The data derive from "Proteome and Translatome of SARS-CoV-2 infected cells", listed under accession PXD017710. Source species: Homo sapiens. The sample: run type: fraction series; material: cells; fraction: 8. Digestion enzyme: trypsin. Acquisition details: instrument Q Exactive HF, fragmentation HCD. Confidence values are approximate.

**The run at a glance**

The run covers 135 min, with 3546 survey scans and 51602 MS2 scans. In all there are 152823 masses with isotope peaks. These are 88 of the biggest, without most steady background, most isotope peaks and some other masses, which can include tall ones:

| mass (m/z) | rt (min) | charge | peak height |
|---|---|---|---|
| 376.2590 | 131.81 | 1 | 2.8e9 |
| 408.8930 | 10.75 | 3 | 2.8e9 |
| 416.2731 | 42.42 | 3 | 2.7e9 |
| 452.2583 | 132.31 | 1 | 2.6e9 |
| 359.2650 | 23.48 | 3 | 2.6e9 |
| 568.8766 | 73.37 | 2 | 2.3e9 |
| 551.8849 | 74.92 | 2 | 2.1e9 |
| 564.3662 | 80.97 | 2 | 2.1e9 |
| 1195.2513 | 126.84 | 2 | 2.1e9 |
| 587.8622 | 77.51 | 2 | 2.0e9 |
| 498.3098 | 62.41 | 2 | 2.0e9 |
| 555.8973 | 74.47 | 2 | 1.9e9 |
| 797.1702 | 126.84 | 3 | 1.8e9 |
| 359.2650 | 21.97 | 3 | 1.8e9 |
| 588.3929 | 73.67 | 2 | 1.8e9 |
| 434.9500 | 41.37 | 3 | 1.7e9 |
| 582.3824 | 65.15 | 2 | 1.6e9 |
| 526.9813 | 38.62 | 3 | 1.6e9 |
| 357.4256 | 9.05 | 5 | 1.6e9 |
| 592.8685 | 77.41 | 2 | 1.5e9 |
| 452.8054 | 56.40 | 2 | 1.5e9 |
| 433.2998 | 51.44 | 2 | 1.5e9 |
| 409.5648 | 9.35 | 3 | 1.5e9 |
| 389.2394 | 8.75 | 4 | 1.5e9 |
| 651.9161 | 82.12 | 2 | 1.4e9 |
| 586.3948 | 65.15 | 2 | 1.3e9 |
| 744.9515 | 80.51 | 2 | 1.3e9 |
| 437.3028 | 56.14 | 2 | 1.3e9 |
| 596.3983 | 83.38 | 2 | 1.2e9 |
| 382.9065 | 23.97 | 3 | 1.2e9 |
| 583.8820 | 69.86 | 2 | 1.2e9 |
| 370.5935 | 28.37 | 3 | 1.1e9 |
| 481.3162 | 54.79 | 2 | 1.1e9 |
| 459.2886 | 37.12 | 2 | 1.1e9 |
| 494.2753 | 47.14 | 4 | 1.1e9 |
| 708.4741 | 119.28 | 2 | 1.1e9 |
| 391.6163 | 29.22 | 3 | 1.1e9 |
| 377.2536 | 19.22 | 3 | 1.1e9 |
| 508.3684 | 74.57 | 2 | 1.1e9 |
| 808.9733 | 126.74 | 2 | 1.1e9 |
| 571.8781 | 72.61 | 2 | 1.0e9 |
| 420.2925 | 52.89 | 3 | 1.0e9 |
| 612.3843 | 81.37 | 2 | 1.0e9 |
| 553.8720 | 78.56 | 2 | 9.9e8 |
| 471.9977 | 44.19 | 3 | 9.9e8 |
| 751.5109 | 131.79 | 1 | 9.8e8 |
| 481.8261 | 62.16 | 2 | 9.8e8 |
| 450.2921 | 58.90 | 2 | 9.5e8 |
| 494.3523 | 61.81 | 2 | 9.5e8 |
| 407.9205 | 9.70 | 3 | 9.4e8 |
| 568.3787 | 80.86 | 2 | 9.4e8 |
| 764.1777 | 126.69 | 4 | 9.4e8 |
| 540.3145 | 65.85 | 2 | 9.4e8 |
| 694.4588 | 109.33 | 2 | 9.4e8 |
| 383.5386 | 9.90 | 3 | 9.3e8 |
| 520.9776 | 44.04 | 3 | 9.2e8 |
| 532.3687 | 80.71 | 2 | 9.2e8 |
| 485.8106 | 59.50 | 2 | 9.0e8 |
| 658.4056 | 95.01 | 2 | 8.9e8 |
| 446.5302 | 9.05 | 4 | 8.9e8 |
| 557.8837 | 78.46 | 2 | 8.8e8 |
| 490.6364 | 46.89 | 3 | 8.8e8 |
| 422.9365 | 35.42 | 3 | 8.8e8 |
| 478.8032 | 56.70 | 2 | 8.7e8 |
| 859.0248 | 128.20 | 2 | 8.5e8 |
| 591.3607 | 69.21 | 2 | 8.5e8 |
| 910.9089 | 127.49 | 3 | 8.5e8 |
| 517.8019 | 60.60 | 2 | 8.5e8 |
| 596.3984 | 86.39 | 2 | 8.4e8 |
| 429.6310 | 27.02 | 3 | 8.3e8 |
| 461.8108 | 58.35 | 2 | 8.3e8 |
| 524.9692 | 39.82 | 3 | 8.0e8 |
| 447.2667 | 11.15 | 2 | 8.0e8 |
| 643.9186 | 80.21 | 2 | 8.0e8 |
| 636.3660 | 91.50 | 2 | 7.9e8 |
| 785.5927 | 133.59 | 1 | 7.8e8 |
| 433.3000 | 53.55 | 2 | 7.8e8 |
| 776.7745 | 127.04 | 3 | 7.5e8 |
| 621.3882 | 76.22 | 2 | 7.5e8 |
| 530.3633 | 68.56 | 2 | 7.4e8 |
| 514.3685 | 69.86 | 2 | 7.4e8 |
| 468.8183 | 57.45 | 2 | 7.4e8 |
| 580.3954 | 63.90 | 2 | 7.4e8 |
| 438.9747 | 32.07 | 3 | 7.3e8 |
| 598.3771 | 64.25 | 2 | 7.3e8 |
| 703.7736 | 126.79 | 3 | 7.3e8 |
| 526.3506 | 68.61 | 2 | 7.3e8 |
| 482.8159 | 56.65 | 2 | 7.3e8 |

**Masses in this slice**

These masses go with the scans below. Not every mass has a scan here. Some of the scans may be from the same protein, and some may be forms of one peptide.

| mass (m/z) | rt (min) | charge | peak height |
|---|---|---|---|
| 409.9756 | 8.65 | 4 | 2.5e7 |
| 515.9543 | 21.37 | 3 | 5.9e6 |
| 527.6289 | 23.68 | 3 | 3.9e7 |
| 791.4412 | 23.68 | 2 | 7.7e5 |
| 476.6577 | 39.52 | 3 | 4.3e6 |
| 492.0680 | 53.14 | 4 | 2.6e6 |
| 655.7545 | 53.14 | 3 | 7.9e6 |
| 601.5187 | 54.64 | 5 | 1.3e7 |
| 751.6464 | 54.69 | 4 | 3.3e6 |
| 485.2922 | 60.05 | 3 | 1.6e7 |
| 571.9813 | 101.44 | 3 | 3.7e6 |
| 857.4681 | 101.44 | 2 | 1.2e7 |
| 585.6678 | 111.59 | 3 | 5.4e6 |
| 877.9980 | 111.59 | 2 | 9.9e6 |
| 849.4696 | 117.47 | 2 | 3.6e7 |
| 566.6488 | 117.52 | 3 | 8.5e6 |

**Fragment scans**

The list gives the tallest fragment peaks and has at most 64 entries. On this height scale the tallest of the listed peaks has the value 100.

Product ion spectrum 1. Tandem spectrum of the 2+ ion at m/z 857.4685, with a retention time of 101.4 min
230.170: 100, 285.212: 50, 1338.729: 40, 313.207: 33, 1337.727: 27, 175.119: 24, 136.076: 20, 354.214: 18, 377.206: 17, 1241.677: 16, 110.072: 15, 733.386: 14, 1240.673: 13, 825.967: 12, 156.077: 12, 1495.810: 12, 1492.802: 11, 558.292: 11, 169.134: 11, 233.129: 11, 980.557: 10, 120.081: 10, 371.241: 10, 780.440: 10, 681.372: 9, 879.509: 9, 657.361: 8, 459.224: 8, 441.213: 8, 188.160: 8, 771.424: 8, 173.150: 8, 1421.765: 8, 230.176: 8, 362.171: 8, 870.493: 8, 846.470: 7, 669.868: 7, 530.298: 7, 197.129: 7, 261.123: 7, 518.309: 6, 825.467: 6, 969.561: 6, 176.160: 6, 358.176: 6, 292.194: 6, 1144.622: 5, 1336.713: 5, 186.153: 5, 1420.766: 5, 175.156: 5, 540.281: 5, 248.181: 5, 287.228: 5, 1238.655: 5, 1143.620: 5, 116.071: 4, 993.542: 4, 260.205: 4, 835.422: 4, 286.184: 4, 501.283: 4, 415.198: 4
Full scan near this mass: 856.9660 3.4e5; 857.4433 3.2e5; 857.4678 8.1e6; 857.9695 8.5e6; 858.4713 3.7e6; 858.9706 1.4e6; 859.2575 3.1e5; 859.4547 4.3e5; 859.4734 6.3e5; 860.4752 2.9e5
Best candidate: (+229.16)-M(+15.99)PPYTVVYFPVR (confidence 99%)
Marked peaks: [(120.081, "immonium F"), (136.076, "immonium Y"), (175.119, "y1"), (230.170, "cleaved tag"), (354.214, "y3-NH3"), (358.176, "int. PPY"), (362.171, "int. PYT"), (371.241, "y3"), (377.206, "b1"), (459.224, "int. PPYT"), (501.283, "y4-NH3"), (518.309, "y4"), (558.292, "int. PPYTV"), (657.361, "int. PPYTVV"), (681.372, "y5"), (771.424, "b5-CH4SO"), (780.440, "y6"), (825.467, "precursor-CH4SO^2"), (825.967, "precursor-CH4SO^2 iso1"), (835.422, "b5"), (870.493, "b6-CH4SO"), (879.509, "y7"), (969.561, "b7-CH4SO"), (980.557, "y8"), (1143.620, "y9"), (1144.622, "y9 iso1"), (1240.673, "y10"), (1241.677, "y10 iso1"), (1337.727, "y11"), (1338.729, "y11 iso1")]

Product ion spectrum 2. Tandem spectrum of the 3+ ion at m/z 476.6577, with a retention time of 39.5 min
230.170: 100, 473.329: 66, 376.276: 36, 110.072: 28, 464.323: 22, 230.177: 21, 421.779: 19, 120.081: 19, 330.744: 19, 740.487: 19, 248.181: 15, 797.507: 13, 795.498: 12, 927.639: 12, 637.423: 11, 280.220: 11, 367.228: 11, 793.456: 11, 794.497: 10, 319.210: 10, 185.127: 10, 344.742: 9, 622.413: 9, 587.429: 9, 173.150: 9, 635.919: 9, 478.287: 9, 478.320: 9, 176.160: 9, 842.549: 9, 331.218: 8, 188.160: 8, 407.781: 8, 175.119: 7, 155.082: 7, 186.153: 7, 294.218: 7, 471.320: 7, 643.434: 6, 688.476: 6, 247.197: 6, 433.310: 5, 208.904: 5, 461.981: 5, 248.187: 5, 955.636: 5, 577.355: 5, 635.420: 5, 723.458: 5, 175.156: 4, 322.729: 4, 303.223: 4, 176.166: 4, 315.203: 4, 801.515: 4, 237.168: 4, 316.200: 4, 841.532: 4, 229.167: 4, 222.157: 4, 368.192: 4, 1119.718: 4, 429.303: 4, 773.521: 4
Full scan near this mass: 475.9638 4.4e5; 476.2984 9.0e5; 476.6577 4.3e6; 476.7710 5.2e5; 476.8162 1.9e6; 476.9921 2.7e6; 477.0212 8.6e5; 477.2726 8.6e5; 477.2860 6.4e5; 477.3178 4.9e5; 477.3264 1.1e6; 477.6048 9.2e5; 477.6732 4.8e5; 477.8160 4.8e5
Best candidate: (+229.16)-K(+229.16)TPGLPK(+229.16) (confidence 99%)
Marked peaks: [(230.170, "cleaved tag"), (237.168, "y2^2"), (294.218, "b1^2"), (344.742, "b2^2"), (376.276, "y1"), (421.779, "b4^2"), (473.329, "y2"), (478.320, "b5^2"), (587.429, "b1"), (643.434, "y4"), (688.476, "b2"), (723.458, "y5-NH3"), (740.487, "y5"), (841.532, "y6"), (842.549, "b4"), (927.639, "a5"), (955.636, "b5")]

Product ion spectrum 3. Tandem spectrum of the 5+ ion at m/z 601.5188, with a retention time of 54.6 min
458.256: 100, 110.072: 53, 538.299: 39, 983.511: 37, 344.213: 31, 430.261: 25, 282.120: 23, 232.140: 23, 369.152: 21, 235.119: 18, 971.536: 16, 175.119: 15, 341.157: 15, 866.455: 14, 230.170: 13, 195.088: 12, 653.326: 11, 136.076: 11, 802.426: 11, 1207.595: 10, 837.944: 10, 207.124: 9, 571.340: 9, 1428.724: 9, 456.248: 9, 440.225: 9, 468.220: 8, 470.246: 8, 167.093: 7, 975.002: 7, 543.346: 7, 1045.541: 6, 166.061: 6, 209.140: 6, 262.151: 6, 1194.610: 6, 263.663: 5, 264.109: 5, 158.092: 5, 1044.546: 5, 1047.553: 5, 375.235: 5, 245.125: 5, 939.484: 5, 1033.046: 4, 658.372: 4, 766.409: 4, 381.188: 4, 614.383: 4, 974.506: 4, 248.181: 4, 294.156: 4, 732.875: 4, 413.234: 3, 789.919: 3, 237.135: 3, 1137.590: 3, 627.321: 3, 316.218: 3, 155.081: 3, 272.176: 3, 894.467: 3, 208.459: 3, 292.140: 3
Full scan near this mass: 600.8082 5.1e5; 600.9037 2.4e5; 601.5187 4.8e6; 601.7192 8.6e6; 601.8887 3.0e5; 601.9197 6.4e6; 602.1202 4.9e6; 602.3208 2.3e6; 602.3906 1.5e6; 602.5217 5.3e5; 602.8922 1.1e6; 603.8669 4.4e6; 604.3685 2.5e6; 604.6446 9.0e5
Best candidate: (+229.16)-NNISSGHVPHGPLTRPSEQLDYLSR (confidence 99%)
Marked peaks: [(110.072, "immonium H"), (136.076, "immonium Y"), (155.081, "int. GP"), (158.092, "y1-NH3"), (167.093, "int. GH-CO"), (175.119, "y1"), (195.088, "int. GH"), (207.124, "int. PH-CO"), (209.140, "int. HV-CO"), (230.170, "cleaved tag"), (235.119, "int. PH"), (237.135, "int. HV"), (245.125, "y2-NH3"), (262.151, "y2"), (264.109, "int. SGH-H2O"), (282.120, "int. SGH"), (292.140, "int. PHG"), (294.156, "int. GHV"), (316.218, "a1"), (344.213, "b1"), (369.152, "int. SSGH"), (375.235, "y3"), (381.188, "int. SGHV"), (430.261, "a2"), (458.256, "b2"), (470.246, "b7^2"), (538.299, "y4"), (543.346, "a3"), (571.340, "b3"), (653.326, "y5"), (658.372, "b4"), (732.875, "y12^2"), (766.409, "y6"), (802.426, "b6"), (837.944, "y14^2"), (866.455, "y15^2"), (894.467, "y7"), (939.484, "b7"), (974.506, "y17-H2O^2"), (975.002, "y17-NH3^2"), (983.511, "y17^2"), (1033.046, "y18^2"), (1207.595, "y10")]

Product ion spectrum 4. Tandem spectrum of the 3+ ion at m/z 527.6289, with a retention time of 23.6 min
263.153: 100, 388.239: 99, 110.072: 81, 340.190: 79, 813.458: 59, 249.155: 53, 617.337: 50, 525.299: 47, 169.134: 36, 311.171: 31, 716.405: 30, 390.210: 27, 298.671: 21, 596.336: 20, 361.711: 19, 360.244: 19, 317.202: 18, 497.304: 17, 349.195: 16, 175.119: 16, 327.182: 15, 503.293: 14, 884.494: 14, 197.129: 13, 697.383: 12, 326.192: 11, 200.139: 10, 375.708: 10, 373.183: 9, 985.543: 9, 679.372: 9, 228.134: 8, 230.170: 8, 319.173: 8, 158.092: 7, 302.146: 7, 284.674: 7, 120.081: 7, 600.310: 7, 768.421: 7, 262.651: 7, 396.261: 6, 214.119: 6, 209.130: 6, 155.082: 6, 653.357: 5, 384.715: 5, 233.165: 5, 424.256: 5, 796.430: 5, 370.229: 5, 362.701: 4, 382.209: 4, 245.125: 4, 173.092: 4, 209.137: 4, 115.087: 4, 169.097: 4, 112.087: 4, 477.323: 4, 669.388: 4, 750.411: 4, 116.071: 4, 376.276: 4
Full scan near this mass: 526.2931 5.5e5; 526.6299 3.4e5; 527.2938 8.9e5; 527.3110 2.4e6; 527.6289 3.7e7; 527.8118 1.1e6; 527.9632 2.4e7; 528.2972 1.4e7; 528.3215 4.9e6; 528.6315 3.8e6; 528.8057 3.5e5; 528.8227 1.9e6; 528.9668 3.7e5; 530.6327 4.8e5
Best candidate: (+229.16)-SAHATAPVNIAGSR (confidence 99%)
Marked peaks: [(110.072, "immonium H"), (112.087, "immonium R-NH3"), (155.082, "int. AT-H2O"), (158.092, "y1-NH3"), (169.097, "int. AP"), (169.134, "int. PV-CO"), (173.092, "int. AT"), (175.119, "y1"), (197.129, "int. PV"), (200.139, "int. NI-CO"), (214.119, "int. VN"), (228.134, "int. NI"), (230.170, "cleaved tag"), (245.125, "y2-NH3"), (263.153, "b3^2"), (298.671, "b4^2"), (302.146, "y3-NH3"), (311.171, "int. PVN"), (317.202, "b1"), (319.173, "y3"), (340.190, "b5-H2O^2"), (349.195, "b5^2"), (360.244, "a2"), (370.229, "b2-H2O"), (373.183, "y4-NH3"), (375.708, "b6-H2O^2"), (382.209, "int. APVN"), (384.715, "b6^2"), (388.239, "b2"), (390.210, "y4"), (424.256, "int. PVNI"), (497.304, "a3"), (503.293, "y5"), (525.299, "b3"), (596.336, "b4"), (600.310, "y6-NH3"), (617.337, "y6"), (669.388, "a5"), (679.372, "b5-H2O"), (697.383, "b5"), (716.405, "y7"), (750.411, "b6-H2O"), (768.421, "b6"), (796.430, "y8-NH3"), (813.458, "y8"), (884.494, "y9"), (985.543, "y10")]

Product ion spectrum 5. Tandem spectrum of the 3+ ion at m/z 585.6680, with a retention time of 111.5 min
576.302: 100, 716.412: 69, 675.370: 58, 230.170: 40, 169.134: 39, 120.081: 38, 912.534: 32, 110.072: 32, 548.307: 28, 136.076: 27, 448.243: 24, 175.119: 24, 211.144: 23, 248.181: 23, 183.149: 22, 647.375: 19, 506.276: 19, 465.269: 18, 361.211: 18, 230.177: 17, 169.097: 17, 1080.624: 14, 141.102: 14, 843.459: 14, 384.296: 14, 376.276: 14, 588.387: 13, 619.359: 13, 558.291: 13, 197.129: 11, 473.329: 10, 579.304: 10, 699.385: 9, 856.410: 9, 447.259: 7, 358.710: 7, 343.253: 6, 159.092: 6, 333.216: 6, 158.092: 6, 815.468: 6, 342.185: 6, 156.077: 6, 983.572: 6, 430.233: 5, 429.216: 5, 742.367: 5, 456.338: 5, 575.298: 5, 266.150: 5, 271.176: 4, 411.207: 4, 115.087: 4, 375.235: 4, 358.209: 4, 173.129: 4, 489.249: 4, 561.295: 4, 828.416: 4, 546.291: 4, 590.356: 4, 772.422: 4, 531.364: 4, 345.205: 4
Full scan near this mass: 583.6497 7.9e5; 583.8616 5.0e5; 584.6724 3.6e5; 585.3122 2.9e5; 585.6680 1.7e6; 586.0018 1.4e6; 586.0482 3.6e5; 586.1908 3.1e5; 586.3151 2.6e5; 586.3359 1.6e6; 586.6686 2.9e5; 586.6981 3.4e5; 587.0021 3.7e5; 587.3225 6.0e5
Best candidate: (+229.16)-MSQVPAPVPLMSLR (confidence 99%)
Marked peaks: [(141.102, "int. PA-CO"), (158.092, "y1-NH3"), (169.097, "int. PA"), (169.134, "int. VP-CO"), (175.119, "y1"), (183.149, "int. PL-CO"), (197.129, "int. VP"), (211.144, "int. PL"), (230.170, "cleaved tag"), (266.150, "int. PAP"), (271.176, "y2-NH3"), (333.216, "a1"), (342.185, "int. PLM"), (358.209, "y3-NH3"), (358.710, "y6^2"), (361.211, "b1"), (375.235, "y3"), (429.216, "int. PLMS"), (430.233, "b2-H2O"), (448.243, "b2"), (489.249, "y4-NH3"), (506.276, "y4"), (548.307, "a3"), (558.291, "b3-H2O"), (576.302, "b3"), (619.359, "y5"), (647.375, "a4"), (675.370, "b4"), (699.385, "y6-NH3"), (716.412, "y6"), (772.422, "b5"), (815.468, "a6"), (843.459, "b6"), (912.534, "y8"), (983.572, "y9"), (1080.624, "y10")]

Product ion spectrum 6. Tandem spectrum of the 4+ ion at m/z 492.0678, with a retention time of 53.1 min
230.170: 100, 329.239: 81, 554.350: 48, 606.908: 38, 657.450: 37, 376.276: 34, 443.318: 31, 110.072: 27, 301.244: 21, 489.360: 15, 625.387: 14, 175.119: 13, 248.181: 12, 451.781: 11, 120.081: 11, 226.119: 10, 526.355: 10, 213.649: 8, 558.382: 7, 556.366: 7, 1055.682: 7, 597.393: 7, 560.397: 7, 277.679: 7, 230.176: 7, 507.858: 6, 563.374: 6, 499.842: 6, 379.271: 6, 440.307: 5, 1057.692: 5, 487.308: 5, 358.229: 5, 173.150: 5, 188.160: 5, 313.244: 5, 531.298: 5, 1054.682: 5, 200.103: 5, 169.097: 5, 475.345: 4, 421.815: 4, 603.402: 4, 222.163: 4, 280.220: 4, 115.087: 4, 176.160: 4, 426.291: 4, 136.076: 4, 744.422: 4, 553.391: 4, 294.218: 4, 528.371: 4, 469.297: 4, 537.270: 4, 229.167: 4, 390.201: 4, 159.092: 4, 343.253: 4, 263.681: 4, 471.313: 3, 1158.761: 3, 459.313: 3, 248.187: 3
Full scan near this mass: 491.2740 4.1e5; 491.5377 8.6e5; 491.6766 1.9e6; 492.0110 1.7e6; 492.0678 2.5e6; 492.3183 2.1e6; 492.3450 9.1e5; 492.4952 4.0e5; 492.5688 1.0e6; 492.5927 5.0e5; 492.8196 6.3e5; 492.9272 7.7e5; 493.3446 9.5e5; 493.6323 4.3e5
Best candidate: (+229.16)-VPQAQPTK(+229.16)PALK(+229.16) (confidence 99%)
Marked peaks: [(169.097, "int. PA"), (200.103, "int. QA"), (226.119, "int. PQ"), (230.170, "cleaved tag"), (301.244, "a1"), (329.239, "b1"), (376.276, "y1"), (426.291, "b2"), (459.313, "int. TK(+229.16)"), (489.360, "y2"), (507.858, "y5^2"), (526.355, "a3"), (554.350, "b3"), (556.366, "int. PTK(+229.16)"), (558.382, "y6^2"), (560.397, "y3"), (597.393, "a4"), (606.908, "y7^2"), (625.387, "b4"), (657.450, "y4")]

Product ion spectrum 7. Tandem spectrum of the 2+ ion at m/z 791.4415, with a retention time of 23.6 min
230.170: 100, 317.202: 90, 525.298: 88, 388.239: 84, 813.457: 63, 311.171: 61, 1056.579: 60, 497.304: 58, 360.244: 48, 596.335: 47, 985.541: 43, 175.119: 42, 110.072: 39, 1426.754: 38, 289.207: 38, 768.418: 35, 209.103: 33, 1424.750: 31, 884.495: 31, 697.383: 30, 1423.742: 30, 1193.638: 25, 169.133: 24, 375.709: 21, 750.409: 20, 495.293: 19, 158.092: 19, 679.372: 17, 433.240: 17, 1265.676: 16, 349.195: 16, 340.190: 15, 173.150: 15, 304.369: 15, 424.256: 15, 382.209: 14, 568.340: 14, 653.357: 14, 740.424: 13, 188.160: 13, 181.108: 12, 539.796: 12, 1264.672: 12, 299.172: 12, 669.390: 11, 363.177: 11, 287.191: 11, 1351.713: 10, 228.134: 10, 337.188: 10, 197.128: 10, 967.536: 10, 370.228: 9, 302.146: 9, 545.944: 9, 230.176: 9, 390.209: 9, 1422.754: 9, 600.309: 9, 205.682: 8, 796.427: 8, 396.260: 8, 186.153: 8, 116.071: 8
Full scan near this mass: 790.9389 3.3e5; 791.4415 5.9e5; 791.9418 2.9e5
Best candidate: (+229.16)-SAHATAPVNIAGSR with an M+1 precursor (confidence 99%)
Marked peaks: [(110.072, "immonium H"), (158.092, "y1-NH3"), (169.133, "int. PV-CO"), (175.119, "y1"), (181.108, "int. AH-CO"), (197.128, "int. PV"), (209.103, "int. AH"), (228.134, "int. NI"), (230.170, "cleaved tag"), (289.207, "a1"), (299.172, "int. NIA"), (302.146, "y3-NH3"), (311.171, "int. PVN"), (317.202, "b1"), (360.244, "a2"), (370.228, "b2-H2O"), (382.209, "int. APVN"), (388.239, "b2"), (390.209, "y4"), (424.256, "int. PVNI"), (433.240, "b7^2"), (495.293, "int. PVNIA"), (497.304, "a3"), (525.298, "b3"), (539.796, "b9^2"), (568.340, "a4"), (596.335, "b4"), (600.309, "y6-NH3"), (669.390, "a5"), (679.372, "b5-H2O"), (697.383, "b5"), (740.424, "a6"), (750.409, "b6-H2O"), (768.418, "b6"), (796.427, "y8-NH3"), (813.457, "y8"), (884.495, "y9"), (967.536, "y10-H2O"), (985.541, "y10"), (1056.579, "y11"), (1193.638, "y12"), (1264.672, "y13"), (1265.676, "y13 iso1")]

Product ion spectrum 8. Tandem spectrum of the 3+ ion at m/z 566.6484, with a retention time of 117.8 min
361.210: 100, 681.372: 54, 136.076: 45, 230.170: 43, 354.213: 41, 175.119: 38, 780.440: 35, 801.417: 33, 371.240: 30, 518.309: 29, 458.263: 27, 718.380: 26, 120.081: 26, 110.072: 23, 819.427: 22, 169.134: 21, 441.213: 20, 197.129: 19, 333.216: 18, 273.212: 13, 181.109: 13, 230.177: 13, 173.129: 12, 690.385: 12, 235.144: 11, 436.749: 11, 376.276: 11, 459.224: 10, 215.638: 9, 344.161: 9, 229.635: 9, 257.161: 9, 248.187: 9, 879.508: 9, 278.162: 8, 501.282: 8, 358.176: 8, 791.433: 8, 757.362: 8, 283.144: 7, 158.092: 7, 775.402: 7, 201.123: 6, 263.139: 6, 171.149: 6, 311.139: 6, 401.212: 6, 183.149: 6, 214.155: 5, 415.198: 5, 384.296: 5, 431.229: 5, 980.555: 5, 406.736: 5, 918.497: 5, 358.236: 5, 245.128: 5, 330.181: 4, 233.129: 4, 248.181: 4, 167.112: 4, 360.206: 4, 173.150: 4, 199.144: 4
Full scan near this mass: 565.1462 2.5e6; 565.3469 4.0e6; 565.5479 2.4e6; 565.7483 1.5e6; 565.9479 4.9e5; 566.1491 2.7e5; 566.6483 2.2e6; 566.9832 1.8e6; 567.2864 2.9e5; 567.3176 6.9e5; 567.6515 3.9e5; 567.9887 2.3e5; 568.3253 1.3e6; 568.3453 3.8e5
Against scan 1, this peptide measures about 16.00 Da lighter. Shared peaks include that scan's y1, y3, y4, y5, y6, y7 and y8. Shifted by that mass: scan 1's b1 to 361.210, b5 to 819.427.
Best candidate: (+229.16)-MPPYTVVYFPVR (confidence 99%)
Marked peaks: [(120.081, "immonium F"), (136.076, "immonium Y"), (158.092, "y1-NH3"), (169.134, "int. PV-CO"), (171.149, "int. VV-CO"), (173.129, "int. TV-CO"), (175.119, "y1"), (197.129, "int. PV"), (199.144, "int. VV"), (201.123, "int. TV"), (230.170, "cleaved tag"), (235.144, "int. VY-CO"), (245.128, "int. FP"), (257.161, "y2-NH3"), (263.139, "int. VY"), (283.144, "int. YF-CO"), (311.139, "int. YF"), (333.216, "a1"), (354.213, "y3-NH3"), (358.176, "int. PPY"), (361.210, "b1"), (371.240, "y3"), (458.263, "b2"), (459.224, "int. PPYT"), (501.282, "y4-NH3"), (518.309, "y4"), (681.372, "y5"), (690.385, "a4"), (718.380, "b4"), (780.440, "y6"), (791.433, "a5"), (801.417, "b5-H2O"), (819.427, "b5"), (879.508, "y7"), (918.497, "b6"), (980.555, "y8")]

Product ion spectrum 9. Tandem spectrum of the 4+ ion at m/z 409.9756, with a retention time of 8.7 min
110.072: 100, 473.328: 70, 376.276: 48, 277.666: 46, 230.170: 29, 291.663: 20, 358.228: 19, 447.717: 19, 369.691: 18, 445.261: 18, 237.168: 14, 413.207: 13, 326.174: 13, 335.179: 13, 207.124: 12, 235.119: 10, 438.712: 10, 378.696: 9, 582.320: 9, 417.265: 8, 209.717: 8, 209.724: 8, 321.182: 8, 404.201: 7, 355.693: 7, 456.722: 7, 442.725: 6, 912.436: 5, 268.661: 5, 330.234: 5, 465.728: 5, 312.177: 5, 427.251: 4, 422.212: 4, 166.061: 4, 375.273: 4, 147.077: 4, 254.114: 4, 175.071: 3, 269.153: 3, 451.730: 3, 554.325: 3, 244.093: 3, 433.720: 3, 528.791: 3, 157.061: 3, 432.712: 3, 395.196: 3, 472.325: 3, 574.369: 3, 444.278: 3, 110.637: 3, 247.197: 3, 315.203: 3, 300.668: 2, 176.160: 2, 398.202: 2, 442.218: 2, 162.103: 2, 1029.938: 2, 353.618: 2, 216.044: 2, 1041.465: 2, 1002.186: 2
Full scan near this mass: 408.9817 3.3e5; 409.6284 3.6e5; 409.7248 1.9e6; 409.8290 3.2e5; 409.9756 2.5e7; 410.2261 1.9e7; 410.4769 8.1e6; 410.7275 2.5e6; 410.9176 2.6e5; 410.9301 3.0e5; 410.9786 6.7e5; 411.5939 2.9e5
Best candidate: (+229.16)-QSHSSSSPHPK(+229.16) (confidence 99%)
Marked peaks: [(110.072, "immonium H"), (147.077, "int. SS-CO"), (157.061, "int. SS-H2O"), (175.071, "int. SS"), (207.124, "int. PH-CO"), (230.170, "cleaved tag"), (235.119, "int. PH"), (237.168, "y2^2"), (291.663, "b3^2"), (326.174, "b4-H2O^2"), (330.234, "a1"), (335.179, "b4^2"), (358.228, "b1"), (369.691, "b5-H2O^2"), (376.276, "y1"), (378.696, "b5^2"), (413.207, "b6-H2O^2"), (417.265, "a2"), (422.212, "b6^2"), (427.251, "b2-H2O"), (445.261, "b2"), (456.722, "b7-H2O^2"), (465.728, "b7^2"), (473.328, "y2"), (554.325, "a3"), (582.320, "b3"), (912.436, "b7-H2O")]

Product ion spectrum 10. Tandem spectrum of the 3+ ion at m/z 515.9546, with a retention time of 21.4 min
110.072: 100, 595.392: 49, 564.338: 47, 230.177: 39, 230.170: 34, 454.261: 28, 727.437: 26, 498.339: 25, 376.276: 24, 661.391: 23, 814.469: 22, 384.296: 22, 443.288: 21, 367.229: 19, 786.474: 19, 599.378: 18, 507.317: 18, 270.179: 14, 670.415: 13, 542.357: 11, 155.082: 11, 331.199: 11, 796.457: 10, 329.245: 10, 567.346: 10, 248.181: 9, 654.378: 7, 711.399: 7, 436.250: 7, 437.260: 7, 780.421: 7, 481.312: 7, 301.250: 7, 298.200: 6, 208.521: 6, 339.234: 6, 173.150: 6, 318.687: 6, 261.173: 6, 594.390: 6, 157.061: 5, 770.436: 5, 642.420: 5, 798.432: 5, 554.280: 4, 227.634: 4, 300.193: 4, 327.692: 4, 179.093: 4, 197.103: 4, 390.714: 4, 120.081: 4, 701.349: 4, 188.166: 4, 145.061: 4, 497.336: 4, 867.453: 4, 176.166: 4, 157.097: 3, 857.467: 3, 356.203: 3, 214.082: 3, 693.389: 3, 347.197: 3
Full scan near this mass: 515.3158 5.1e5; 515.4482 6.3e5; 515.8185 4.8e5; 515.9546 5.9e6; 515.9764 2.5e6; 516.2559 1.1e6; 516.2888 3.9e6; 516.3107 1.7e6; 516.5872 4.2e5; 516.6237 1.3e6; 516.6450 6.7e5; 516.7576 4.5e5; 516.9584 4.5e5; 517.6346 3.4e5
Best candidate: (+229.16)-HSLSGSSPGMK(+229.16) (confidence 99%)
Marked peaks: [(110.072, "immonium H"), (145.061, "int. SG"), (155.082, "int. PG"), (227.634, "b2^2"), (230.170, "cleaved tag"), (318.687, "b4-H2O^2"), (327.692, "b4^2"), (331.199, "y4^2"), (339.234, "a1"), (347.197, "b5-H2O^2"), (356.203, "b5^2"), (367.229, "b1"), (376.276, "y1"), (390.714, "b6-H2O^2"), (436.250, "b2-H2O"), (454.261, "b2"), (507.317, "y2"), (564.338, "y3"), (567.346, "b3"), (654.378, "b4"), (661.391, "y4"), (693.389, "b5-H2O"), (711.399, "b5"), (770.436, "a6"), (780.421, "b6-H2O"), (798.432, "b6"), (867.453, "b7-H2O")]

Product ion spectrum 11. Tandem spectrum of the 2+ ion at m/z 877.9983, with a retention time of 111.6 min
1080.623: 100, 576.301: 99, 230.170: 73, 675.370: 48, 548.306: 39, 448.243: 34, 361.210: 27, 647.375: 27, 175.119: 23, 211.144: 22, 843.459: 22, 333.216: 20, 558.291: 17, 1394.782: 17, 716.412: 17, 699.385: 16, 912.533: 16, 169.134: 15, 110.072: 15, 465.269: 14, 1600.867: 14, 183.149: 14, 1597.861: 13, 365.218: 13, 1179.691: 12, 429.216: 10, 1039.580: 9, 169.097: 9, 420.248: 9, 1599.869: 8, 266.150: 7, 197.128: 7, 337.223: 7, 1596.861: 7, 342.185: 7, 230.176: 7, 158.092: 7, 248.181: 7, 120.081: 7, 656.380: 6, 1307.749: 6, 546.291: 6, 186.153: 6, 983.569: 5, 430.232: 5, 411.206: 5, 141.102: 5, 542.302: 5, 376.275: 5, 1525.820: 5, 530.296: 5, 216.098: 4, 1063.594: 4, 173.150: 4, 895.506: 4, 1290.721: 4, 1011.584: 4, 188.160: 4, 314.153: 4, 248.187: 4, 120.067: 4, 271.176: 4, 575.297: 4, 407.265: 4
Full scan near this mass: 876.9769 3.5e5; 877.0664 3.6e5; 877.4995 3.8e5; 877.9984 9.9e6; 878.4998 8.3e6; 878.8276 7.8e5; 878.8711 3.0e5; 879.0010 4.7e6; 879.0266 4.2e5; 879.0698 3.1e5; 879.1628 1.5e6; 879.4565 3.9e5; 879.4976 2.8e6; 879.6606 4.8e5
The same neutral mass as scan 5, at another charge and at about the same time. The peaks in common include scan 5's b3, b4, b6, y1, y6, y8, y9 and y10.
Best candidate: (+229.16)-MSQVPAPVPLMSLR (confidence 99%)
Marked peaks: [(141.102, "int. PA-CO"), (158.092, "y1-NH3"), (169.097, "int. PA"), (169.134, "int. VP-CO"), (175.119, "y1"), (183.149, "int. PL-CO"), (197.128, "int. VP"), (211.144, "int. PL"), (216.098, "int. SQ"), (230.170, "cleaved tag"), (266.150, "int. PAP"), (271.176, "y2-NH3"), (333.216, "a1"), (342.185, "int. PLM"), (361.210, "b1"), (365.218, "int. VPAP"), (407.265, "int. PVPL"), (420.248, "a2"), (429.216, "int. PLMS"), (430.232, "b2-H2O"), (448.243, "b2"), (542.302, "int. PLMSL"), (548.306, "a3"), (558.291, "b3-H2O"), (576.301, "b3"), (647.375, "a4"), (675.370, "b4"), (699.385, "y6-NH3"), (716.412, "y6"), (843.459, "b6"), (895.506, "y8-NH3"), (912.533, "y8"), (983.569, "y9"), (1011.584, "a8"), (1039.580, "b8"), (1063.594, "y10-NH3"), (1080.623, "y10"), (1179.691, "y11"), (1290.721, "y12-NH3"), (1307.749, "y12"), (1394.782, "y13")]

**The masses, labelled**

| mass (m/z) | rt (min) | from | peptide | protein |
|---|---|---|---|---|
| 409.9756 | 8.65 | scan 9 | (+229.16)-QSHSSSSPHPK(+229.16) | SRRM2 |
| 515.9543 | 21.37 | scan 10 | (+229.16)-HSLSGSSPGMK(+229.16) | SRRM2 |
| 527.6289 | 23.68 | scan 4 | (+229.16)-SAHATAPVNIAGSR | SRRM2 |
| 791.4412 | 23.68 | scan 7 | (+229.16)-SAHATAPVNIAGSR with an M+1 precursor | SRRM2 |
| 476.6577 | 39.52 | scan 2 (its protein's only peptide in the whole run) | (+229.16)-K(+229.16)TPGLPK(+229.16) | POLR3D (rests on one peptide) |
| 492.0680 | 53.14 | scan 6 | (+229.16)-VPQAQPTK(+229.16)PALK(+229.16) | STAU1 |
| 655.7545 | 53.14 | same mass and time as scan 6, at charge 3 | (+229.16)-VPQAQPTK(+229.16)PALK(+229.16) | STAU1 |
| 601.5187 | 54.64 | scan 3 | (+229.16)-NNISSGHVPHGPLTRPSEQLDYLSR | STAU1 |
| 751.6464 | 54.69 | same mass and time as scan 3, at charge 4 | (+229.16)-NNISSGHVPHGPLTRPSEQLDYLSR | STAU1 |
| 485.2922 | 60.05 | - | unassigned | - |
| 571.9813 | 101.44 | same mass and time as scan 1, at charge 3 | (+229.16)-M(+15.99)PPYTVVYFPVR | GSTP1 |
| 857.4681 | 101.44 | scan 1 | (+229.16)-M(+15.99)PPYTVVYFPVR | GSTP1 |
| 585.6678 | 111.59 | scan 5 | (+229.16)-MSQVPAPVPLMSLR | SRRM2 |
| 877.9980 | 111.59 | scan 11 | (+229.16)-MSQVPAPVPLMSLR | SRRM2 |
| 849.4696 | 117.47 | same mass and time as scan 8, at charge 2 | (+229.16)-MPPYTVVYFPVR | GSTP1 |
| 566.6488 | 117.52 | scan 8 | (+229.16)-MPPYTVVYFPVR | GSTP1 |

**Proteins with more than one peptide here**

- Scans 3 and 6: 2 peptides of Double-stranded RNA-binding protein Staufen homolog 1 (STAU1, O95793). These scans cover residues 356-367 and 474-498 of its 577 residues.
- Scans 4, 5, 7, 9, 10 and 11: 4 peptides of Serine/arginine repetitive matrix protein 2 (SRRM2, Q9UQ35). These scans cover residues 833-843, 1457-1467, 2208-2221 and 2343-2356 of its 2752 residues.